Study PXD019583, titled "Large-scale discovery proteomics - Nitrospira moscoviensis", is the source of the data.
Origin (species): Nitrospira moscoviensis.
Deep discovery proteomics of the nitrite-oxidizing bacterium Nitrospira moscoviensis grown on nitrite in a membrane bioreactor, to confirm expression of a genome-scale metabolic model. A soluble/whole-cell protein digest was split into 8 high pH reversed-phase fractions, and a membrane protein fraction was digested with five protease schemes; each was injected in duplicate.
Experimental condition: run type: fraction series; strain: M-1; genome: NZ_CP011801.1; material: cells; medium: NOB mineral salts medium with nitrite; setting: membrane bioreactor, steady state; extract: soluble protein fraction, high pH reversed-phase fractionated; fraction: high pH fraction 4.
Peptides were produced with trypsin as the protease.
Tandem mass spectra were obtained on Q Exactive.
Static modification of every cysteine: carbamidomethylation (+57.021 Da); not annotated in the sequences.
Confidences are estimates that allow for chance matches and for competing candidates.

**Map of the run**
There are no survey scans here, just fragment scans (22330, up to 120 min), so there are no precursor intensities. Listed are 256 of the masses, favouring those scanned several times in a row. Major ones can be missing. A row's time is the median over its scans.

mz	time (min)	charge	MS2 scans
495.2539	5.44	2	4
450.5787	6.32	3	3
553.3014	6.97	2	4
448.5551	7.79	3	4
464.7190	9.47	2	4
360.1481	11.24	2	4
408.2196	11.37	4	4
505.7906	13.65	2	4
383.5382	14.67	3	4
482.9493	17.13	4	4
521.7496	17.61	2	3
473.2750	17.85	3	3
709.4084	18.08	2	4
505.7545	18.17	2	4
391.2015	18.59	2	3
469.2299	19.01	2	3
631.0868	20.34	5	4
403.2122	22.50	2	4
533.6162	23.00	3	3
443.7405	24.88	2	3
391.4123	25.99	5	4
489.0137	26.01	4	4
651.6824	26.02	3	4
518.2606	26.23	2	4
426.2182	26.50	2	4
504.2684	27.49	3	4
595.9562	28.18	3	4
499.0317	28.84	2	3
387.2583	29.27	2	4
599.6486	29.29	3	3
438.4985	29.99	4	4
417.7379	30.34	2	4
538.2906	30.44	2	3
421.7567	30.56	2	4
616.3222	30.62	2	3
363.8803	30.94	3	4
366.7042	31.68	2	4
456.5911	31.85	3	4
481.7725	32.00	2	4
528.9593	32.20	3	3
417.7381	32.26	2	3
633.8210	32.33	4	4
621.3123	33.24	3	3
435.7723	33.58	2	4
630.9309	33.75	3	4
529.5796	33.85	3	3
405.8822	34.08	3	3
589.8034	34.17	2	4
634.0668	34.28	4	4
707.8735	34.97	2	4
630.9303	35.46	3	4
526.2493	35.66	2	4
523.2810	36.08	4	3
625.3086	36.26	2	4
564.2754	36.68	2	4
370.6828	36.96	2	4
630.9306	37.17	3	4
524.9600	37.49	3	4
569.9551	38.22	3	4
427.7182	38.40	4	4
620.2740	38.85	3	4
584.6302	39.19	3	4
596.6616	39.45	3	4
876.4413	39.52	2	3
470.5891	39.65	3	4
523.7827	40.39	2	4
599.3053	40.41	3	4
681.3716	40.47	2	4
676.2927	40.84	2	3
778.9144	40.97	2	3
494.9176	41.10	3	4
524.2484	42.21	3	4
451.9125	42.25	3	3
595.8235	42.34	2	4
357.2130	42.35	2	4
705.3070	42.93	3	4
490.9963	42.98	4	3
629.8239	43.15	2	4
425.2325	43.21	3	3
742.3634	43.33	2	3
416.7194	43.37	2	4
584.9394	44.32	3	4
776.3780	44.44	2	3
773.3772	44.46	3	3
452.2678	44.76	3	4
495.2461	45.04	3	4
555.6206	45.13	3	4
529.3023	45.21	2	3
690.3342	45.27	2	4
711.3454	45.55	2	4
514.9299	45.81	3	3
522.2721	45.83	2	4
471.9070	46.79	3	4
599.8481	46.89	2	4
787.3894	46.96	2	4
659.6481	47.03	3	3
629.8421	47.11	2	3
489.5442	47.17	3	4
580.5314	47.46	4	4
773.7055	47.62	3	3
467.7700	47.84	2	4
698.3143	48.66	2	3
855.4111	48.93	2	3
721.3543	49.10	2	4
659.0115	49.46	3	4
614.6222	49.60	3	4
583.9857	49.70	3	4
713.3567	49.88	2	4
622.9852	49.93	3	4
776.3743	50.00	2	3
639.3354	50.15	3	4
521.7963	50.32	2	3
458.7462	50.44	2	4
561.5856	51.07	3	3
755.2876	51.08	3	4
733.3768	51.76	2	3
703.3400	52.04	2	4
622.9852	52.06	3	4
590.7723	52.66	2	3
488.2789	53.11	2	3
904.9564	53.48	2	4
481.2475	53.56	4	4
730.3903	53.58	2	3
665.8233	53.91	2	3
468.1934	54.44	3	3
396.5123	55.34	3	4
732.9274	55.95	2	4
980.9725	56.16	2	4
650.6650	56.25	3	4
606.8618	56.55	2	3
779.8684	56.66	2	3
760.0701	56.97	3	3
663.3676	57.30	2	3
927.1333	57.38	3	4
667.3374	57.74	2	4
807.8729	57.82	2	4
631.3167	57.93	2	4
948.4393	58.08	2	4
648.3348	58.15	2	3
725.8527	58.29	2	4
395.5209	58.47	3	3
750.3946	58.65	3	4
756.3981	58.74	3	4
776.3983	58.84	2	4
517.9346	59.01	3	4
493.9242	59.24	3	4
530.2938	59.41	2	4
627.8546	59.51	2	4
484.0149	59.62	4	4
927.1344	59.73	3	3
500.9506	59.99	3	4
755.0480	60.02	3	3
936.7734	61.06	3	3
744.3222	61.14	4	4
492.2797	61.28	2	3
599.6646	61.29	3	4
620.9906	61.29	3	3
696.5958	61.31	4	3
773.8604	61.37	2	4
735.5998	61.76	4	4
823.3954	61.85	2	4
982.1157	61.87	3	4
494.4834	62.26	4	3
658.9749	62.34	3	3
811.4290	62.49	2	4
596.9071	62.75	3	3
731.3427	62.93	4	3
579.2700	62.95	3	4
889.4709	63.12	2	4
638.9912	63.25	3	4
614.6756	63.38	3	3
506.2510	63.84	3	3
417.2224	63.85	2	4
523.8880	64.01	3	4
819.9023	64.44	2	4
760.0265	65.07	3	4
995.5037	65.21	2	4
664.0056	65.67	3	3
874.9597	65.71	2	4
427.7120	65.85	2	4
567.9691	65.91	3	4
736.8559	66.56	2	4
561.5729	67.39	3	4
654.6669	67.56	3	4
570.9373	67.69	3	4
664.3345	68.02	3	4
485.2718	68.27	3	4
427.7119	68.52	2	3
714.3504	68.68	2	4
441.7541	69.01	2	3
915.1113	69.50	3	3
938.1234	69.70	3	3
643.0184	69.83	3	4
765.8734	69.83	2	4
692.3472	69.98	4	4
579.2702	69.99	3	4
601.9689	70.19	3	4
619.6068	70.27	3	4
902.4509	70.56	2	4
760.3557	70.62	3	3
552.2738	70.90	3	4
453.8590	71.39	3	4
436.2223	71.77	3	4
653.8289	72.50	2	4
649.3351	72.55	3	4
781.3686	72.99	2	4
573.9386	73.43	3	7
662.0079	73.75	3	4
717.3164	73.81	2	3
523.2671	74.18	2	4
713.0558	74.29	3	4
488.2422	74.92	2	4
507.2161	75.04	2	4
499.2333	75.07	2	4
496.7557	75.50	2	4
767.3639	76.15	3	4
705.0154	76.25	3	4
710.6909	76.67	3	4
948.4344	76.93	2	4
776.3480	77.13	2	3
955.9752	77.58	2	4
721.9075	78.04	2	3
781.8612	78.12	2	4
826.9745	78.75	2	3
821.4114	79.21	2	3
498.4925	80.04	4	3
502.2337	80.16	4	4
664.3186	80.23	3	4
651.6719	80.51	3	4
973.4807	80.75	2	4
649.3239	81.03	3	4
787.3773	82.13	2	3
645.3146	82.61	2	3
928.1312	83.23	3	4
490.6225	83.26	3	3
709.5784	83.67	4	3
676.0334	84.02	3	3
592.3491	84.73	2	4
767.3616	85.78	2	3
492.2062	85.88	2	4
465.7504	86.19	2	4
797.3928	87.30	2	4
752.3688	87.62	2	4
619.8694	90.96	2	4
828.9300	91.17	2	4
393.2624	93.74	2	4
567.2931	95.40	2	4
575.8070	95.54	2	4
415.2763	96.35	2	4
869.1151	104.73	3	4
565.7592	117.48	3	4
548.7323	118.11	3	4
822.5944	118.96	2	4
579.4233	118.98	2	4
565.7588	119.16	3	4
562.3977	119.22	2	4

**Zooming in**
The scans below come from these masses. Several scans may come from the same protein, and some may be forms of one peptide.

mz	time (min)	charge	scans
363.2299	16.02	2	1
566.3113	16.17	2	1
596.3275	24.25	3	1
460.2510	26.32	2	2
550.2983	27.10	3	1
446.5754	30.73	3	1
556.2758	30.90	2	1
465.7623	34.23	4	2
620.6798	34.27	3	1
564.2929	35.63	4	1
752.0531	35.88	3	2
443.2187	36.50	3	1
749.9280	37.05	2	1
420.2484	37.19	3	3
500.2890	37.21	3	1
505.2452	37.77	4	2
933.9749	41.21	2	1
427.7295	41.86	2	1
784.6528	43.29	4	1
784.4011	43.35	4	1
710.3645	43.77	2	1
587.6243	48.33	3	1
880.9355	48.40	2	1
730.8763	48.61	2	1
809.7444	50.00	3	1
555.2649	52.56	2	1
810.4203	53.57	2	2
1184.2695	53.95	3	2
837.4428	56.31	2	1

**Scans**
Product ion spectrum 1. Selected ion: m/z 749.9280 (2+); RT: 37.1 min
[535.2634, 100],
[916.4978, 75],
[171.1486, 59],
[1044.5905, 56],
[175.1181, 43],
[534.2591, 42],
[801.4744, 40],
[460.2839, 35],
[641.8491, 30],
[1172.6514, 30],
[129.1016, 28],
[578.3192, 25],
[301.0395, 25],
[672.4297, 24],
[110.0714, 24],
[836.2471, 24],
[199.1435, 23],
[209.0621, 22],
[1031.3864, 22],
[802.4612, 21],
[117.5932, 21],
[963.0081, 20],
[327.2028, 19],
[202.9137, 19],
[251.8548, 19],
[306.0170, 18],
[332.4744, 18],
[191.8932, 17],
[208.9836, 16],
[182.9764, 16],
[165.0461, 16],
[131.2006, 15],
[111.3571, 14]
Ions assigned: 916.50 -> y8 | 171.15 -> a2 | 1044.59 -> y9 | 175.12 -> y1 | 801.47 -> y7 | 460.28 -> y4 | 641.85 -> y11-H2O++ | 1172.65 -> y10 | 578.32 -> y10-NH3++ | 672.43 -> y6 | 199.14 -> b2 | 327.20 -> b3
Suggested sequence: VVQQKDELVTALR - 99%

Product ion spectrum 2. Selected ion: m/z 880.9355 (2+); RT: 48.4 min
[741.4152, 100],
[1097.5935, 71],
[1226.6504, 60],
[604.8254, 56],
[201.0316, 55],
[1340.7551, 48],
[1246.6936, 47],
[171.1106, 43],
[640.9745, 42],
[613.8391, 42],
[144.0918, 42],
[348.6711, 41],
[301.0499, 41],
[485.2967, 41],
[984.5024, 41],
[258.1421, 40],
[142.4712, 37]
Ions assigned: 741.42 -> b7 | 1097.59 -> b10 | 1226.65 -> b11 | 604.83 -> b11-H2O++ | 171.11 -> b2 | 613.84 -> b11++ | 258.14 -> b3
Suggested sequence: IGSVEVRPMKELGCAD - 90%

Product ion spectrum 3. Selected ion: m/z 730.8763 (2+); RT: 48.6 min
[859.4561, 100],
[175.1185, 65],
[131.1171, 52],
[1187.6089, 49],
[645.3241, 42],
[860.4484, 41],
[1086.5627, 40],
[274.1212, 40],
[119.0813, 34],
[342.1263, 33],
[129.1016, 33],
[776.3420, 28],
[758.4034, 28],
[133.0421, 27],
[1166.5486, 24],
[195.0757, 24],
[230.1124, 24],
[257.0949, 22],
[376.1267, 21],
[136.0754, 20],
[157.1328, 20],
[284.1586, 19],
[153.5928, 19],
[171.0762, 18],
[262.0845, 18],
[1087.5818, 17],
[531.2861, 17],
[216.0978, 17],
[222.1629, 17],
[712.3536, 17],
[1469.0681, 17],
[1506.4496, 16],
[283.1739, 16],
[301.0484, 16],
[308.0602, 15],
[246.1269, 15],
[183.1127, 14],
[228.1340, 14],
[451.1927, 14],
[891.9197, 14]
Ions assigned: 859.46 -> y7 | 175.12 -> y1 | 1187.61 -> y10 | 645.32 -> y5 | 1086.56 -> y9 | 274.12 -> b2 | 758.40 -> y6 | 133.04 -> C(cam) immonium | 376.13 -> CTN internal | 531.29 -> y4 | 246.13 -> a2
Suggested sequence: ICTNITINQVER - 99%

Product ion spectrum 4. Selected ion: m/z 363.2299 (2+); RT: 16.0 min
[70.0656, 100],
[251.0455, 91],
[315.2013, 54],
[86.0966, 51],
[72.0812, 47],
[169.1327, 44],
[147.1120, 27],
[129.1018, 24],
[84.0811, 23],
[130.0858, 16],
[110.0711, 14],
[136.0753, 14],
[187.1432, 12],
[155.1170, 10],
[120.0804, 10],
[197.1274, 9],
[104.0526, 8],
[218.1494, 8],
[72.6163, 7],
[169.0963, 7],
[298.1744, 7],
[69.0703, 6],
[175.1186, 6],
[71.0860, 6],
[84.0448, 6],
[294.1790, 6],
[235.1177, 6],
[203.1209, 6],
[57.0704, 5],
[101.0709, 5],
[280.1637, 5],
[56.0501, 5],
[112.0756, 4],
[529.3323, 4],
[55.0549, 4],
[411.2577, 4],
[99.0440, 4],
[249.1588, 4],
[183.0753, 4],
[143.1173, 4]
Ions assigned: -
Suggested sequence: no peptide assigned

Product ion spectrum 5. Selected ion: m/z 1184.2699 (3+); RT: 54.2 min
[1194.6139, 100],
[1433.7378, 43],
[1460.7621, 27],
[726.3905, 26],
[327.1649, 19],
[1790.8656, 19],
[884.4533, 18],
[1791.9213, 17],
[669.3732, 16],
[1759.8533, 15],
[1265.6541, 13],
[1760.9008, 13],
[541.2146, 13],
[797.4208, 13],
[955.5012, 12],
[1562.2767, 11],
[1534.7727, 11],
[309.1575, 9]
Ions assigned: 1194.61 -> y14 | 1433.74 -> y17 | 1460.76 -> y31++ | 726.39 -> y8 | 327.16 -> PQT internal | 884.45 -> y10 | 1265.65 -> y15 | 541.21 -> b6-H2O | 797.42 -> y9 | 955.50 -> y11 | 1534.77 -> y18
Suggested sequence: AATDAEAPAQRPVQSPLSPQTPAAPAAASAGPPAASAR at M+1 - 90%

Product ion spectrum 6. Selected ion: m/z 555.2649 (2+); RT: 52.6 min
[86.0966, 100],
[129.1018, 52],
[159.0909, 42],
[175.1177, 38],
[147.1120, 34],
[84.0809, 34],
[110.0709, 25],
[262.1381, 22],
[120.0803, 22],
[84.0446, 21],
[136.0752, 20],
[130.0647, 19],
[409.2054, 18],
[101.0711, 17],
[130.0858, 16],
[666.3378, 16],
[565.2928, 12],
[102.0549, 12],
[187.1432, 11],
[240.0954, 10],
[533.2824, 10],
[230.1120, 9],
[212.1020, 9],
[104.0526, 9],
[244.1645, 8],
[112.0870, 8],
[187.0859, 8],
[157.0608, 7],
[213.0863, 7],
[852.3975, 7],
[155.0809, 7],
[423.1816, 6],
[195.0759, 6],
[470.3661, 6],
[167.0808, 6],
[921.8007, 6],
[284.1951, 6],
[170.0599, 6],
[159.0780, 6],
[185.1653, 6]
Ions assigned: 129.10 -> y1-H2O | 159.09 -> W immonium | 147.11 -> y1 | 84.08 -> K-NH3 immonium | 262.14 -> y2 | 120.08 -> F immonium | 84.04 -> E-H2O immonium | 409.21 -> y3 | 101.07 -> a1 | 130.09 -> y1-NH3 | 666.34 -> y6 | 565.29 -> y5 | 102.05 -> E immonium | 240.10 -> b2-H2O | 230.11 -> a2
Suggested sequence: QEWTGVFDK - 99%

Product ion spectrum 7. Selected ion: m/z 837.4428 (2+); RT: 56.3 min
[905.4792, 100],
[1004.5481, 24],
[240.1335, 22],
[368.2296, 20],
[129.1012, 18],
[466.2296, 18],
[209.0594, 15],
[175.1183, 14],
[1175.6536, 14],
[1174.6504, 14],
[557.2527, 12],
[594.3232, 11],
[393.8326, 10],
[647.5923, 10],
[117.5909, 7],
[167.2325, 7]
Ions assigned: -
Suggested sequence: unknown

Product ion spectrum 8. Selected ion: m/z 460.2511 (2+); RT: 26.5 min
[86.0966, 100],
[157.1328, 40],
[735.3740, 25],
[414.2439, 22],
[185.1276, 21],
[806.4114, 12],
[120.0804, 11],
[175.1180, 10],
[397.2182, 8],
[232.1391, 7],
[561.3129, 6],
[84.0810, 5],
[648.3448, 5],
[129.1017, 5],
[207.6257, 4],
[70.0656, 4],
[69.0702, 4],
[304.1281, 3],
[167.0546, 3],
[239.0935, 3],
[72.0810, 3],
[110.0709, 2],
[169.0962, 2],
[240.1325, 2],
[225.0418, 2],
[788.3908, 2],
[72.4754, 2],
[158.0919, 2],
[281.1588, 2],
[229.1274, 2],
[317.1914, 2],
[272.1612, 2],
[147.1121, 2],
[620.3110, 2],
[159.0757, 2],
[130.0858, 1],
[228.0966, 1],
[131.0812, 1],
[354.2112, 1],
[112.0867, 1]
Ions assigned: 86.10 -> L/I immonium | 157.13 -> a2 | 735.37 -> y7 | 414.24 -> y4 | 185.13 -> b2 | 806.41 -> y8 | 120.08 -> F immonium | 175.12 -> y1 | 397.22 -> y4-NH3 | 561.31 -> y5 | 648.34 -> y6 | 207.63 -> y4++ | 70.07 -> P immonium | 169.10 -> PA internal | 240.13 -> PAA internal | 158.09 -> y1-NH3 | 281.16 -> y5++ | 229.13 -> y2-NH3 | 317.19 -> y3 | 272.16 -> b3 | 159.08 -> AS internal | 131.08 -> AS-CO internal | 112.09 -> R-NH3 immonium
Suggested sequence: IASSFPAAR - 99%

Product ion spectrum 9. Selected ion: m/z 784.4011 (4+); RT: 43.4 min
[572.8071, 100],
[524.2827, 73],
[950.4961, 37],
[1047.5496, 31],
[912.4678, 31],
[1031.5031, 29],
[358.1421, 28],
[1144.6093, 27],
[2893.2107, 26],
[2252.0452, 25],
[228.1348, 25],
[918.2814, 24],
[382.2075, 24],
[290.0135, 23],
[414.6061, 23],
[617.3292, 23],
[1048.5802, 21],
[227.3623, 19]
Ions assigned: 572.81 -> y11++ | 524.28 -> y10++ | 950.50 -> y9 | 1047.55 -> y10 | 912.47 -> b28+++ | 1144.61 -> y11
Suggested sequence: QRAPAVATEDTKAPASPMPAPPPASTPPPQR - 60%; or other - 40%

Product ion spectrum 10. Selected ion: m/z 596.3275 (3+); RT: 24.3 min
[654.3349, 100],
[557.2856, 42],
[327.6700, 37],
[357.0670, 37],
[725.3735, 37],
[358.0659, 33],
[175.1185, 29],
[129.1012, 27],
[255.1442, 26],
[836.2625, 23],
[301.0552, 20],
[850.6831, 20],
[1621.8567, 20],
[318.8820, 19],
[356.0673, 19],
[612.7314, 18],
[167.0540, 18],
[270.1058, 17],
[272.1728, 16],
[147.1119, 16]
Ions assigned: 654.33 -> y6 | 557.29 -> y5 | 327.67 -> y6++ | 725.37 -> y7 | 175.12 -> y1 | 270.11 -> PGD internal
Suggested sequence: RPKPSKPGDVAPPMPGR - 90%

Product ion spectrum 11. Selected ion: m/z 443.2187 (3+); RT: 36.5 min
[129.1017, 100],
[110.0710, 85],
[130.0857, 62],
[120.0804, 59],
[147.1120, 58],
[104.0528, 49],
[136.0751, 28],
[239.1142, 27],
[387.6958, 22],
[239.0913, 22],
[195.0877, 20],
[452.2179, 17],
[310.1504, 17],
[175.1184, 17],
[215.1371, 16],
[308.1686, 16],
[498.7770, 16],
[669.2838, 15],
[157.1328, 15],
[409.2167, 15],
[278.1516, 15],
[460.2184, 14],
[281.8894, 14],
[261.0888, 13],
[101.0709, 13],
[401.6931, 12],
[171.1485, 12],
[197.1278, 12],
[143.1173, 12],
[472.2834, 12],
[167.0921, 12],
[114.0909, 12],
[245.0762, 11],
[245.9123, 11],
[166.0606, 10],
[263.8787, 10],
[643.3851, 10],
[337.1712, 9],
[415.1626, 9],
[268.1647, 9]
Ions assigned: 129.10 -> y1-H2O | 110.07 -> H immonium | 130.09 -> y1-NH3 | 120.08 -> F immonium | 147.11 -> y1 | 104.05 -> M immonium | 239.11 -> b2 | 387.70 -> b7++ | 452.22 -> b8++ | 310.15 -> b3 | 308.17 -> HAV internal | 669.28 -> y5 | 409.22 -> b4 | 278.15 -> y2 | 460.22 -> y7++ | 245.08 -> DE internal
Suggested sequence: THAVHLDEFMK - 99%

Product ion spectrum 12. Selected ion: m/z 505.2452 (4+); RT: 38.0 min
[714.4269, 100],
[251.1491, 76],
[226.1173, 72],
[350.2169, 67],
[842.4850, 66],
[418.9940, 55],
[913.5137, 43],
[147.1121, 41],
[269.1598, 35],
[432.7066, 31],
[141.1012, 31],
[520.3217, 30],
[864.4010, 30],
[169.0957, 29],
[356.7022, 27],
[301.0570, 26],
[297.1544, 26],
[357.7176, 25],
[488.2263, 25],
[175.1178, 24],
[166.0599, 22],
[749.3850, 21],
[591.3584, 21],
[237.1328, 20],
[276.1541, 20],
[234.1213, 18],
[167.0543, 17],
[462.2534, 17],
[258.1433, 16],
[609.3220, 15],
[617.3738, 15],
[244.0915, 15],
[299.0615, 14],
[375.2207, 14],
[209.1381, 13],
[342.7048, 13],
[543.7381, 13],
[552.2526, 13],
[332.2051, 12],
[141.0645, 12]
Ions assigned: -
Suggested sequence: none found

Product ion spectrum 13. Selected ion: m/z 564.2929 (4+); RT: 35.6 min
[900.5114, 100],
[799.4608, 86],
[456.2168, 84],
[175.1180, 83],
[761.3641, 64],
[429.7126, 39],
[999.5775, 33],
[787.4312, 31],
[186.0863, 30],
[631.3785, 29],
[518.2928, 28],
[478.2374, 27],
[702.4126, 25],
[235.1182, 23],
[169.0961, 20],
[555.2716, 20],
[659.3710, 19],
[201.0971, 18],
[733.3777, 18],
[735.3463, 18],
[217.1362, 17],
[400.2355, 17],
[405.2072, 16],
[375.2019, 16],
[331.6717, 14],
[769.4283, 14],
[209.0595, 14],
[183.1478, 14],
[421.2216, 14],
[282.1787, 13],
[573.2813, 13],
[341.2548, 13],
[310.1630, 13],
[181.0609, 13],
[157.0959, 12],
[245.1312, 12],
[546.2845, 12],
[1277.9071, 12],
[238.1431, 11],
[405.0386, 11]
Ions assigned: 799.46 -> y7 | 456.22 -> b4 | 175.12 -> y1 | 761.36 -> b7 | 429.71 -> b8++ | 631.38 -> y5 | 518.29 -> y4 | 478.24 -> b9++ | 702.41 -> y6 | 235.12 -> PH internal | 169.10 -> AP internal | 400.24 -> y7++ | 405.21 -> y3 | 282.18 -> PAL internal | 157.10 -> a2
Suggested sequence: SPRDPHAPPPTQSSPALLTER - 99%

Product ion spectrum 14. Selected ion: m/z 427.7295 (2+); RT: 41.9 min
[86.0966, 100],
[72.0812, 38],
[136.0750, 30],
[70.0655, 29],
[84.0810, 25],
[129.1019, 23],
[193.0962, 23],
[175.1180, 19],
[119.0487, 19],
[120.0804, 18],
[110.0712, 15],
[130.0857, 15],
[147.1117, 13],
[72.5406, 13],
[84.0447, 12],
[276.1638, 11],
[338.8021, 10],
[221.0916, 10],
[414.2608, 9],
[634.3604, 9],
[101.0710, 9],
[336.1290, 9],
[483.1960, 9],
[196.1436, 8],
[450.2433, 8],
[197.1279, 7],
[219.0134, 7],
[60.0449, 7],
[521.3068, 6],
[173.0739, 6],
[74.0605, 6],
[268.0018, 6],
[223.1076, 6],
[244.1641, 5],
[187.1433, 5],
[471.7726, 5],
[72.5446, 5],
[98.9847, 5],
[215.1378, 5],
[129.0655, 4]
Ions assigned: 86.10 -> L/I immonium | 136.08 -> Y immonium | 193.10 -> a2 | 175.12 -> y1 | 120.08 -> F immonium | 84.04 -> Q-NH3 immonium | 221.09 -> b2 | 634.36 -> y5 | 101.07 -> Q immonium | 450.24 -> y3
Suggested sequence: GYALFQR - 80%; or other - 20%

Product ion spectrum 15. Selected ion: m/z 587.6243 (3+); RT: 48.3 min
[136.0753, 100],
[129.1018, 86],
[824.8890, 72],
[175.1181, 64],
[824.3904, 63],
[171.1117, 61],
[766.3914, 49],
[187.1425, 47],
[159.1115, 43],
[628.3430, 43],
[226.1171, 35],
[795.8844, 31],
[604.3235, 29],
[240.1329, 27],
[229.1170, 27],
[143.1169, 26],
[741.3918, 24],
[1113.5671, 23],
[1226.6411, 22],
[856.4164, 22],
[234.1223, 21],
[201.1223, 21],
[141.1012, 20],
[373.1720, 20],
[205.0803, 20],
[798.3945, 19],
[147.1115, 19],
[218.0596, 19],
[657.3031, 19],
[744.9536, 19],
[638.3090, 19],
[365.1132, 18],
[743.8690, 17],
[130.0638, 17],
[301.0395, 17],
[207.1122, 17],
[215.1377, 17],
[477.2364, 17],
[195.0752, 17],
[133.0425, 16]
Ions assigned: 824.89 -> y15++ isotope | 824.39 -> y15++ | 171.11 -> b2 | 795.88 -> y14++ | 240.13 -> b3-H2O | 143.12 -> a2 | 1226.64 -> b11 | 373.17 -> GSVE internal | 205.08 -> y2 | 638.31 -> y11++ | 365.11 -> y3 | 133.04 -> C(cam) immonium
Suggested sequence: IGSVEVRPMKELGCAD - 90%

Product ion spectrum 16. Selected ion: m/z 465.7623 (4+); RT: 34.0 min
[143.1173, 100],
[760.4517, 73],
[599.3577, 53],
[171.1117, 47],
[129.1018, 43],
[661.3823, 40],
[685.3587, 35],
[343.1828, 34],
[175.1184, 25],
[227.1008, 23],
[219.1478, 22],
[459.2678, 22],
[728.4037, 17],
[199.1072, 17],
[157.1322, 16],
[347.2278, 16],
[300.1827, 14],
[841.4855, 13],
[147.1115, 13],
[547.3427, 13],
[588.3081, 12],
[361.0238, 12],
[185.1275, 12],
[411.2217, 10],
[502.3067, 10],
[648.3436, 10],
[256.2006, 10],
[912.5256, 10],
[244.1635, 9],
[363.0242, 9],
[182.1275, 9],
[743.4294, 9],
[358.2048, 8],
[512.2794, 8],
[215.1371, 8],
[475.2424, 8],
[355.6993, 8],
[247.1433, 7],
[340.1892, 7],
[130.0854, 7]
Ions assigned: 599.36 -> y6 | 175.12 -> y1 | 728.40 -> y7 | 300.18 -> y6++ | 841.49 -> y8 | 411.22 -> PELA internal | 502.31 -> y5 | 912.53 -> y9 | 358.20 -> b3 | 512.28 -> b5 | 355.70 -> y7-H2O++
Suggested sequence: TKQPGPPELAIEPAAGKR - 90%

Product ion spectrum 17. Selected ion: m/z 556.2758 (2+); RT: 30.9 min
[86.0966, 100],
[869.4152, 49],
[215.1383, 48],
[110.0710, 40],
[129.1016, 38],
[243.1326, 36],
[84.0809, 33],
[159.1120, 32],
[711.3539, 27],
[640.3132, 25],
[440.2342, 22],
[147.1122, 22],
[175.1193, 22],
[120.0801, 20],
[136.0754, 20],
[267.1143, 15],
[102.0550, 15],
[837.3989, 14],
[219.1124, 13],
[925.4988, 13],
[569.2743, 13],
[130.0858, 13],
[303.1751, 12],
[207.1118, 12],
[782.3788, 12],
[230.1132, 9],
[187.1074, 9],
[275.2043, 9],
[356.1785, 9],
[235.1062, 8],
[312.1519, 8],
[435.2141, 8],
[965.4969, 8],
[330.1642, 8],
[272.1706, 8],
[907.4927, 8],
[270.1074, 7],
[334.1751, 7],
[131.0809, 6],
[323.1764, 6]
Ions assigned: 86.10 -> L/I immonium | 869.42 -> y9 | 215.14 -> a2 | 110.07 -> H immonium | 243.13 -> b2 | 711.35 -> y7 | 640.31 -> y6 | 440.23 -> y4 | 175.12 -> y1 | 102.06 -> E immonium | 569.27 -> y5 | 303.18 -> y3 | 782.38 -> y8 | 230.11 -> SAA internal | 356.18 -> y7++ | 312.15 -> b3-H2O | 435.21 -> y9++ | 330.16 -> b3
Suggested sequence: LESAAAEHGAR - 99%

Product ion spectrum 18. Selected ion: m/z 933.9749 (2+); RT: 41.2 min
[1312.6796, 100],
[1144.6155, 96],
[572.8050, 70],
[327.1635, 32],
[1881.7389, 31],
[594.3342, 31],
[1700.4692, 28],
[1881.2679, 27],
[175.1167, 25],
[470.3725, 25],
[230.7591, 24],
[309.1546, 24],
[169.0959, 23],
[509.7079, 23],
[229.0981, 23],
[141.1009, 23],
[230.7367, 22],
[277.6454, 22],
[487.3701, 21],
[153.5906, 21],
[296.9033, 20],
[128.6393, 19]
Ions assigned: 1312.68 -> y13 | 1144.62 -> y11 | 572.81 -> y11++ | 327.16 -> b4 | 594.33 -> y5 | 175.12 -> y1 | 309.15 -> b4-H2O | 169.10 -> b2 | 229.10 -> PM internal | 141.10 -> a2
Suggested sequence: APASPMPAPPPASTPPPQR - 90%

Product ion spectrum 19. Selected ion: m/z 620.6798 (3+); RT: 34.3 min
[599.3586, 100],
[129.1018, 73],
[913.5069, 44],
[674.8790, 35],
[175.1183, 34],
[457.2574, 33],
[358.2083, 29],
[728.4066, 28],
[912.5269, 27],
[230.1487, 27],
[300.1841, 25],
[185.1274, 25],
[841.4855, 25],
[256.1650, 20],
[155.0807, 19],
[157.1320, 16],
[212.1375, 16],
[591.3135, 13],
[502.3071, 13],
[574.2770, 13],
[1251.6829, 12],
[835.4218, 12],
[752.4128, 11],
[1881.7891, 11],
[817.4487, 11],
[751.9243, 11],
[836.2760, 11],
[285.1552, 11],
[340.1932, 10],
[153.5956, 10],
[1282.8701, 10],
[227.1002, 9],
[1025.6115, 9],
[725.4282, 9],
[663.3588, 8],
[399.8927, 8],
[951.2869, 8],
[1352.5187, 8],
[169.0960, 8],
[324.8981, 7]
The same neutral mass as scan 16, at another charge and at about the same time. Recurring here: scan 16's b3, y1, y5, y6, y6++, y7, y8 and y9.
Ions assigned: 599.36 -> y6 | 674.88 -> y13++ | 175.12 -> y1 | 358.21 -> b3 | 728.41 -> y7 | 912.53 -> y9 | 230.15 -> b2 | 300.18 -> y6++ | 185.13 -> LA internal | 841.49 -> y8 | 155.08 -> PG internal | 157.13 -> LA-CO internal | 212.14 -> b2-H2O | 591.31 -> b6-H2O | 502.31 -> y5 | 1251.68 -> y12 | 835.42 -> b8 | 751.92 -> y15++ | 340.19 -> b3-H2O | 227.10 -> PE internal | 1025.61 -> y10 | 169.10 -> PA internal
Suggested sequence: TKQPGPPELAIEPAAGKR - 99%

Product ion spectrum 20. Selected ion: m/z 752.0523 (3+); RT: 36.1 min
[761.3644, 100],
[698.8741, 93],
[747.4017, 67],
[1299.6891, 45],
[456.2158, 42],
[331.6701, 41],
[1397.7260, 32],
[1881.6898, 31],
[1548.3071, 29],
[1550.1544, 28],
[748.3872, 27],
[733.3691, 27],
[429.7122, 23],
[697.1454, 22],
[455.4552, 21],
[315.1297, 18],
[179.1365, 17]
The same neutral mass as scan 13, in a different charge state and at about the same time. Shared peaks include scan 13's b4, b7 and b8++.
Ions assigned: 761.36 -> b7 | 698.87 -> y13++ | 747.40 -> y14++ | 1299.69 -> y12 | 456.22 -> b4 | 733.37 -> a7 | 429.71 -> b8++
Suggested sequence: SPRDPHAPPPTQSSPALLTER - 60%; or other - 40%

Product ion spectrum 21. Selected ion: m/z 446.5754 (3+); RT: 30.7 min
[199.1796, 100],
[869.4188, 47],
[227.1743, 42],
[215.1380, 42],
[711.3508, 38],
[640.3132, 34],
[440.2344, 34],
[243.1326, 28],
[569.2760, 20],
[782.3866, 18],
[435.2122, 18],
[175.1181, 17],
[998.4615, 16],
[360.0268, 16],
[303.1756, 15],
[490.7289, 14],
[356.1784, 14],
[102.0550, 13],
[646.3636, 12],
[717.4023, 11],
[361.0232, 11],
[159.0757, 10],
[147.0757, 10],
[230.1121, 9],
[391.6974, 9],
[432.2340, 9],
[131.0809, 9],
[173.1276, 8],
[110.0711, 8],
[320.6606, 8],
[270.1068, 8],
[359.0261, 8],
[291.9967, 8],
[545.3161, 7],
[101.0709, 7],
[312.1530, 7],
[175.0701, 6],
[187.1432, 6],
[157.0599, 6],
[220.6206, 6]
Relative to scan 17, this peptide measures about 226.17 Da heavier. The peaks in common include that scan's y4, y5, y6, y7, y7++, y8, y9 and y9++.
Ions assigned: 199.18 -> a2 | 869.42 -> y9 | 227.17 -> b2 | 215.14 -> LE-CO internal | 711.35 -> y7 | 640.31 -> y6 | 440.23 -> y4 | 243.13 -> LE internal | 569.28 -> y5 | 782.39 -> y8 | 435.21 -> y9++ | 175.12 -> y1 | 998.46 -> y10 | 303.18 -> y3 | 490.73 -> y10-H2O++ | 356.18 -> y7++ | 102.06 -> E immonium | 159.08 -> SA internal | 230.11 -> SAA internal | 391.70 -> y8++ | 131.08 -> SA-CO internal | 110.07 -> H immonium | 320.66 -> y6++ | 220.62 -> y4++
Suggested sequence: ILLESAAAEHGAR - 99%

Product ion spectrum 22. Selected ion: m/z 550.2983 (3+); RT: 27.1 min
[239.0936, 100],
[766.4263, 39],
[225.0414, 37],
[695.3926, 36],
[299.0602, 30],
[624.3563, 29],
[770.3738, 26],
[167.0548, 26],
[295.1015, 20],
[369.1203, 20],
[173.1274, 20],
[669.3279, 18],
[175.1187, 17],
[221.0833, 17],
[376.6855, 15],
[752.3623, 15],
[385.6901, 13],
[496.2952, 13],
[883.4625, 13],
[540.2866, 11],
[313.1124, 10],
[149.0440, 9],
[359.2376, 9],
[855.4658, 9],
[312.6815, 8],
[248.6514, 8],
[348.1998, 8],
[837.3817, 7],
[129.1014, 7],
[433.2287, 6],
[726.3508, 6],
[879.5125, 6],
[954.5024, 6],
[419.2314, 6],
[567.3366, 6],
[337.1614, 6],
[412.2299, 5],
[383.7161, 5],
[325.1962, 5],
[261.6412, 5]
Ions assigned: 766.43 -> y8 | 695.39 -> y7 | 624.36 -> y6 | 770.37 -> b7 | 669.33 -> b6 | 175.12 -> y1 | 376.69 -> b7-H2O++ | 752.36 -> b7-H2O | 385.69 -> b7++ | 496.30 -> y4 | 883.46 -> b8 | 540.29 -> b5 | 359.24 -> y3 | 855.47 -> a8 | 312.68 -> y6++ | 248.65 -> y4++ | 348.20 -> y7++ | 433.23 -> b8-H2O++ | 879.51 -> y9 | 954.50 -> b9 | 567.34 -> y5 | 337.16 -> AGAH internal | 412.23 -> b4 | 383.72 -> y8++ | 325.20 -> b3 | 261.64 -> b5-H2O++
Suggested sequence: RPASQETLAAGAHALR - 99%

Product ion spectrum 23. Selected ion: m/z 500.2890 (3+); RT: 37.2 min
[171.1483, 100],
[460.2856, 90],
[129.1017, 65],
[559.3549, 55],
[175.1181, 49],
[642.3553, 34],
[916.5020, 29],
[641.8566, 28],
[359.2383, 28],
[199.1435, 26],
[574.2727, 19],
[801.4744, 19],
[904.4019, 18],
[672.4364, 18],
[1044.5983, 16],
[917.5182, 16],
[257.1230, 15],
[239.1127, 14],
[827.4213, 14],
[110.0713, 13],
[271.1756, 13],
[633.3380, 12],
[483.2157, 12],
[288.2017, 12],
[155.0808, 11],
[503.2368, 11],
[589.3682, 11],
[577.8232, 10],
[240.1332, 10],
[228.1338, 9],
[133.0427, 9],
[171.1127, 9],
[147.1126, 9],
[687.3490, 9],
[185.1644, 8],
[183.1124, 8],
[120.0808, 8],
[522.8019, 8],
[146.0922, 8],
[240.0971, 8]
The same neutral mass as scan 1, at another charge and at about the same time. Recurring here: that scan's b2, y1, y4, y6, y7, y8 and y9.
Ions assigned: 171.15 -> a2 | 460.29 -> y4 | 559.35 -> y5 | 175.12 -> y1 | 642.36 -> y11-H2O++ isotope | 916.50 -> y8 | 641.86 -> y11-H2O++ | 359.24 -> y3 | 199.14 -> b2 | 801.47 -> y7 | 672.44 -> y6 | 1044.60 -> y9 | 257.12 -> QQ internal | 827.42 -> b7 | 271.18 -> y2-NH3 | 288.20 -> y2 | 577.82 -> y10-H2O++ | 228.13 -> VQ internal | 522.80 -> y9++
Suggested sequence: VVQQKDELVTALR - 99%

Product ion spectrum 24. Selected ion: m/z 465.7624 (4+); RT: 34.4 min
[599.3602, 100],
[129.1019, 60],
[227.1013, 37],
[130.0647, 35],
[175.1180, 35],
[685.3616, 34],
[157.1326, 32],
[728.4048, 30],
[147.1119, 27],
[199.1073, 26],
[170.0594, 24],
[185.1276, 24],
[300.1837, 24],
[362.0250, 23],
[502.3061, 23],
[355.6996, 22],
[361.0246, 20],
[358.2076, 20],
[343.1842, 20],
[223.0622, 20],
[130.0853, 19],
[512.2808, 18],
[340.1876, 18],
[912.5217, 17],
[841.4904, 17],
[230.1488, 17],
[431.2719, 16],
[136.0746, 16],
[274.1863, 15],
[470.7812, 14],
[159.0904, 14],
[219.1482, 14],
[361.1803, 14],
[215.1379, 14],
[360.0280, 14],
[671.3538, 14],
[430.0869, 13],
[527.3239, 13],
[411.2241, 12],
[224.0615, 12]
The same precursor as scan 16 and at about the same time. Shared peaks include scan 16's b5, y1, y5, y6, y6++, y7, y8 and y9.
Ions assigned: 599.36 -> y6 | 175.12 -> y1 | 728.40 -> y7 | 300.18 -> y6++ | 502.31 -> y5 | 355.70 -> y7-H2O++ | 358.21 -> b3 | 512.28 -> b5 | 340.19 -> PEL internal | 912.52 -> y9 | 841.49 -> y8 | 230.15 -> b2 | 431.27 -> y4 | 671.35 -> b13-NH3++ | 411.22 -> PELA internal
Suggested sequence: TKQPGPPELAIEPAAGKR - 99%

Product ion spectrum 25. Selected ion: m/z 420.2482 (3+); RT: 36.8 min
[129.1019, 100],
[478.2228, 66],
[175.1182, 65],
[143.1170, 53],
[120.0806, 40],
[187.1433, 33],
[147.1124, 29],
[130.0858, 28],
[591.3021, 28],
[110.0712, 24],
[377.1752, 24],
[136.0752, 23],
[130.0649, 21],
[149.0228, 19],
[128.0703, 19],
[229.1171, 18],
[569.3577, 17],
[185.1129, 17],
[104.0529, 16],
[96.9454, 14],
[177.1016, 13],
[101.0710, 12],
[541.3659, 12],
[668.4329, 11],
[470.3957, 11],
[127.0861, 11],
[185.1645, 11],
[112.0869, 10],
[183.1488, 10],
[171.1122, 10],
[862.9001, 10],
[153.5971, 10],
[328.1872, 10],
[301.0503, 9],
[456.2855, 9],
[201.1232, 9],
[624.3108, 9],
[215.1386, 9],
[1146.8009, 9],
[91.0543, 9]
Ions assigned: 478.22 -> y4 | 175.12 -> y1 | 591.30 -> y5 | 377.18 -> y3 | 569.36 -> b5 | 541.37 -> a5 | 668.43 -> b6 | 112.09 -> R-NH3 immonium | 328.19 -> VEV internal | 456.29 -> b4
Suggested sequence: KVEVLVITSDR - 99%

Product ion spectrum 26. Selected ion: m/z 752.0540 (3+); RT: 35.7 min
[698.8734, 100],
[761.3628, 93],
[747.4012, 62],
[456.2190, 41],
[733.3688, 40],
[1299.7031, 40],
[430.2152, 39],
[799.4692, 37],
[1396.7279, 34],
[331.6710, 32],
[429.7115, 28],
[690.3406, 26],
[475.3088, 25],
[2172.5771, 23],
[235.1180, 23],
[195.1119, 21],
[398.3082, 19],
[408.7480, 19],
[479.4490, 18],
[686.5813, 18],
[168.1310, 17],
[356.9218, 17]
The same neutral mass as scan 13, in a different charge state and at about the same time. Recurring here: that scan's b4, b7, b8++ and y7.
Ions assigned: 698.87 -> y13++ | 761.36 -> b7 | 747.40 -> y14++ | 456.22 -> b4 | 733.37 -> a7 | 1299.70 -> y12 | 799.47 -> y7 | 1396.73 -> y13 | 429.71 -> b8++ | 690.34 -> b6 | 235.12 -> PH internal | 195.11 -> PP internal
Suggested sequence: SPRDPHAPPPTQSSPALLTER - 90%

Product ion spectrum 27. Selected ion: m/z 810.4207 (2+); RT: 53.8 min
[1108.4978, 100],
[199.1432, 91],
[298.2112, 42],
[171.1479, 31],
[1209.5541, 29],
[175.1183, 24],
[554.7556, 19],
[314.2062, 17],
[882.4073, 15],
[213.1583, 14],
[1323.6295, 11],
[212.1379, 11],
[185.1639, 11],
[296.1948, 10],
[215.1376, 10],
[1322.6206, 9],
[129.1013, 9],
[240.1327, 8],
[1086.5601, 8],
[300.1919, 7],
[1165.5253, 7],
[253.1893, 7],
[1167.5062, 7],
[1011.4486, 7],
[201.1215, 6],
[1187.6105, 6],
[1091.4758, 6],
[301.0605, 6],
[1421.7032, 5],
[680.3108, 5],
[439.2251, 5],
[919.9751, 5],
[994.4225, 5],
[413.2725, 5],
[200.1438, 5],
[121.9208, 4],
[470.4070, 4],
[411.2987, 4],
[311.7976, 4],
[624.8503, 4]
Ions assigned: 199.14 -> b2 | 298.21 -> b3 | 171.15 -> a2 | 1209.55 -> y10 | 175.12 -> y1 | 213.16 -> VI internal | 1323.63 -> y11 isotope | 185.16 -> VI-CO internal | 1322.62 -> y11 | 1421.70 -> y12 | 411.30 -> b4
Suggested sequence: VVVIQEAT(+27.99)VPEDHR - 30%; or other - 70%

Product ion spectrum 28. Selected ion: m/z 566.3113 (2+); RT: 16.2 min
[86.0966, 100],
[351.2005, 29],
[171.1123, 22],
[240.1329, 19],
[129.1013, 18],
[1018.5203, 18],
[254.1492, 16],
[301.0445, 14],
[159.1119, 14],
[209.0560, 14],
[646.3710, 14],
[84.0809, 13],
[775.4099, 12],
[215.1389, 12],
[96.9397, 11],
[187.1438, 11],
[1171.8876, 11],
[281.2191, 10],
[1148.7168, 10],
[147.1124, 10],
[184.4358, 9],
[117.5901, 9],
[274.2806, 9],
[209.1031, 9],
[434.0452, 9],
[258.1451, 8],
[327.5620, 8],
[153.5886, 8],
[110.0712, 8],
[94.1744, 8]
Ions assigned: 86.10 -> L/I immonium | 171.11 -> b2 | 240.13 -> b3-H2O | 129.10 -> y1-H2O | 1018.52 -> y9 | 646.37 -> y5 | 84.08 -> K-NH3 immonium | 775.41 -> y6 | 147.11 -> y1 | 258.15 -> b3
Suggested sequence: IGSVEVRPM(+15.99)K - 99%

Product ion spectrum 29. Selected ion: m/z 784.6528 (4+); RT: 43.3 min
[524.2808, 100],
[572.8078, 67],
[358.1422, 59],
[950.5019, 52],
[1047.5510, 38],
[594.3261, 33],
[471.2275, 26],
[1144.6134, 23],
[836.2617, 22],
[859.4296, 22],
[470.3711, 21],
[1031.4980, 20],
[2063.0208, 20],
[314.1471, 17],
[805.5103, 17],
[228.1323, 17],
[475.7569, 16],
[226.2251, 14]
Ions assigned: 524.28 -> y10++ | 572.81 -> y11++ | 950.50 -> y9 | 1047.55 -> y10 | 594.33 -> y5 | 1144.61 -> y11 | 475.76 -> y9++
Suggested sequence: QRAPAVATEDTKAPASPMPAPPPASTPPPQR at M+1 - 60%; or other - 40%

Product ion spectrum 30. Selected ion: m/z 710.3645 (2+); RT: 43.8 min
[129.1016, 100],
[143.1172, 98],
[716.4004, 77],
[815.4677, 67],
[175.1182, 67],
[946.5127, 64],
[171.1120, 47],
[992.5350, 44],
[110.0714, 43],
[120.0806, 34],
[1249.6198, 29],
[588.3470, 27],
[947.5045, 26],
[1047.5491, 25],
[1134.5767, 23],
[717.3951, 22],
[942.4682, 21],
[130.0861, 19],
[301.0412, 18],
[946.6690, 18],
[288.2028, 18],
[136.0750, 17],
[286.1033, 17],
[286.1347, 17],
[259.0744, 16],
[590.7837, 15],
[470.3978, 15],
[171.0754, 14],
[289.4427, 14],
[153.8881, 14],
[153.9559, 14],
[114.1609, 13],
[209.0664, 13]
Ions assigned: 143.12 -> a2 | 716.40 -> y6 | 815.47 -> y7 | 175.12 -> y1 | 946.51 -> y8 | 171.11 -> b2 | 1249.62 -> y11 | 588.35 -> y5 | 1047.55 -> y9 | 1134.58 -> y10 | 286.13 -> b3
Suggested sequence: AVDSTMVQSNIVR - 99%

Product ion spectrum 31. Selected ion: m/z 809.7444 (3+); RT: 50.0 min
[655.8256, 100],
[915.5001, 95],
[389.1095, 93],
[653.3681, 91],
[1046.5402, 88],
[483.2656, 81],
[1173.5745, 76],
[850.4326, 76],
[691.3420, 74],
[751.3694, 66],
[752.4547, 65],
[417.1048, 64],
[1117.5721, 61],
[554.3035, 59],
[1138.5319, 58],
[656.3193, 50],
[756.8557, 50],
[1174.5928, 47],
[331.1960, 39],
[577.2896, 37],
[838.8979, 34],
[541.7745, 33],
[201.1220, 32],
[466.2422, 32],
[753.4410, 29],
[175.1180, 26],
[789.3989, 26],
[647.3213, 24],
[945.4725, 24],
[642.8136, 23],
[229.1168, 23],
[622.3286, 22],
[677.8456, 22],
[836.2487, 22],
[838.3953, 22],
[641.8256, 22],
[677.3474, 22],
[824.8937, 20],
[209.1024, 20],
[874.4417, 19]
Ions assigned: 655.83 -> b12++ | 915.50 -> y9 | 653.37 -> y7 | 1046.54 -> y10 | 483.27 -> y5 | 1173.57 -> b11 | 850.43 -> b8 | 691.34 -> b13++ | 751.37 -> b7 | 1117.57 -> y11 | 554.30 -> y6 | 756.86 -> b14++ | 838.90 -> b15++ isotope | 201.12 -> a2 | 466.24 -> y5-NH3 | 175.12 -> y1 | 789.40 -> y15++ | 229.12 -> b2 | 622.33 -> PGRPDV internal | 838.40 -> b15++ | 209.10 -> HA internal
Suggested sequence: VEPGRPDVPPEHAMYVVAPGPGR - 99%

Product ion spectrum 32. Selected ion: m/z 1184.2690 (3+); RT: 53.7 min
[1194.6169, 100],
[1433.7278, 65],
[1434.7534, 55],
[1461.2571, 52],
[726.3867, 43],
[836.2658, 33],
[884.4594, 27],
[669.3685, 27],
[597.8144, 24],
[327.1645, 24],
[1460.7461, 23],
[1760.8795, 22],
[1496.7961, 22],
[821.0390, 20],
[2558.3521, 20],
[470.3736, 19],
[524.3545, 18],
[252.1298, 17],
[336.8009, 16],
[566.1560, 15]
Ions assigned: 1194.62 -> y14 | 1433.73 -> y17 | 1461.26 -> y31++ isotope | 726.39 -> y8 | 884.46 -> y10 | 669.37 -> y7 | 597.81 -> y14++ | 327.16 -> PQT internal | 1460.75 -> y31++
Suggested sequence: AATDAEAPAQRPVQSPLSPQTPAAPAAASAGPPAASAR at M+1 - 25%; or AATDAEAPAQRPVQSPLSPQ(+0.98)TPAAPAAASAGPPAASAR - 10%; or AATDAEAPAQRPVQ(+0.98)SPLSPQTPAAPAAASAGPPAASAR - 10%; or AATDAEAPAQ(+0.98)RPVQSPLSPQTPAAPAAASAGPPAASAR - 10%; or other - 45%
The 1 Da shift has two readings: isotope or deamidation.

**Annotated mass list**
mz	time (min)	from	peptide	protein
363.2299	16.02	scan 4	not assigned	-
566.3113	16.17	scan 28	IGSVEVRPM(+15.99)K	YCII-related domain-containing protein (A0A0K2G7F8)
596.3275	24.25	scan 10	RPKPSKPGDVAPPMPGR	pycB
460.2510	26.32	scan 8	IASSFPAAR	YCII-related domain-containing protein (A0A0K2G7F8)
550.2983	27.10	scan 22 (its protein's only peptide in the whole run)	RPASQETLAAGAHALR	fabH (rests on one peptide)
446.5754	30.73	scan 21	ILLESAAAEHGAR	atpG
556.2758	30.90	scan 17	LESAAAEHGAR	atpG
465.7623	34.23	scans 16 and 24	TKQPGPPELAIEPAAGKR	pycB
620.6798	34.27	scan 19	TKQPGPPELAIEPAAGKR	pycB
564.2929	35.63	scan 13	SPRDPHAPPPTQSSPALLTER	Uncharacterized protein (A0A0K2G9F8)
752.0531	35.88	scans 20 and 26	SPRDPHAPPPTQSSPALLTER	Uncharacterized protein (A0A0K2G9F8)
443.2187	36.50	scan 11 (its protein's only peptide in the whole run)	THAVHLDEFMK	Putative Dimethylargininase (A0A0K2G7J1) (rests on one peptide)
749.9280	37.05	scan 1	VVQQKDELVTALR	merA
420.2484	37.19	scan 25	KVEVLVITSDR	atpG
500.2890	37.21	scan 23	VVQQKDELVTALR	merA
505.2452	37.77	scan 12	not assigned	-
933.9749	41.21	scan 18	APASPMPAPPPASTPPPQR	Uncharacterized protein (A0A0K2G9F8)
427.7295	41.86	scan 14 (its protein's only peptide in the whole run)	GYALFQR (uncertain)	Transcriptional regulator, MarR family (A0A0K2G8K2), if the peptide is right (rests on one peptide)
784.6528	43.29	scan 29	QRAPAVATEDTKAPASPMPAPPPASTPPPQR at M+1 (uncertain)	Uncharacterized protein (A0A0K2G9F8), if the peptide is right
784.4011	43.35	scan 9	QRAPAVATEDTKAPASPMPAPPPASTPPPQR (uncertain)	Uncharacterized protein (A0A0K2G9F8), if the peptide is right
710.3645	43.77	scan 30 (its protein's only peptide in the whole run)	AVDSTMVQSNIVR	acrB (rests on one peptide)
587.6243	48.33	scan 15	IGSVEVRPMKELGCAD	YCII-related domain-containing protein (A0A0K2G7F8)
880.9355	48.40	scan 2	IGSVEVRPMKELGCAD	YCII-related domain-containing protein (A0A0K2G7F8)
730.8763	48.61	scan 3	ICTNITINQVER	merA
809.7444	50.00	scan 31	VEPGRPDVPPEHAMYVVAPGPGR	Uncharacterized protein (A0A0K2G9F8)
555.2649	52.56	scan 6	QEWTGVFDK	atpG
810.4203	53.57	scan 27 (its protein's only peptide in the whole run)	VVVIQEAT(+27.99)VPEDHR (only a guess)	Coenzyme Q-binding protein COQ10 START domain-containing protein (A0A0K2GK46), if the peptide is right (rests on one peptide)
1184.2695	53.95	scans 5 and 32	AATDAEAPAQRPVQSPLSPQTPAAPAAASAGPPAASAR at M+1	Uncharacterized protein (A0A0K2G9F8)
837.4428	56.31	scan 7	not assigned	-

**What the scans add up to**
- Scans 1, 3 and 23: 2 peptides of Mercuric reductase (merA, A0A0K2GIB4). These scans cover residues 170-182 and 315-326 of its 554 residues.
- Scans 2, 8, 15 and 28: 3 peptides of YCII-related domain-containing protein (NITMOv2_0457, A0A0K2G7F8). These scans cover residues 95-119 of its 119 residues.
- Scans 5, 13, 18, 26 and 31: 4 peptides of Uncharacterized protein (NITMOv2_1058, A0A0K2G9F8). These scans cover residues 125-143, 218-255 and 422-465 of its 479 residues. Scans 9, 20, 29 and 32 may belong here too.
- Scans 6, 17, 21 and 25: 4 peptides of ATP synthase gamma chain (atpG, A0A0K2G6Y5). These scans cover residues 75-85, 135-143 and 235-247 of its 292 residues.
- Scans 10, 16, 19 and 24: 2 peptides of Pyruvate carboxylase subunit B (pycB, A0A0K2G978). These scans cover residues 27-44 and 576-592 of its 651 residues.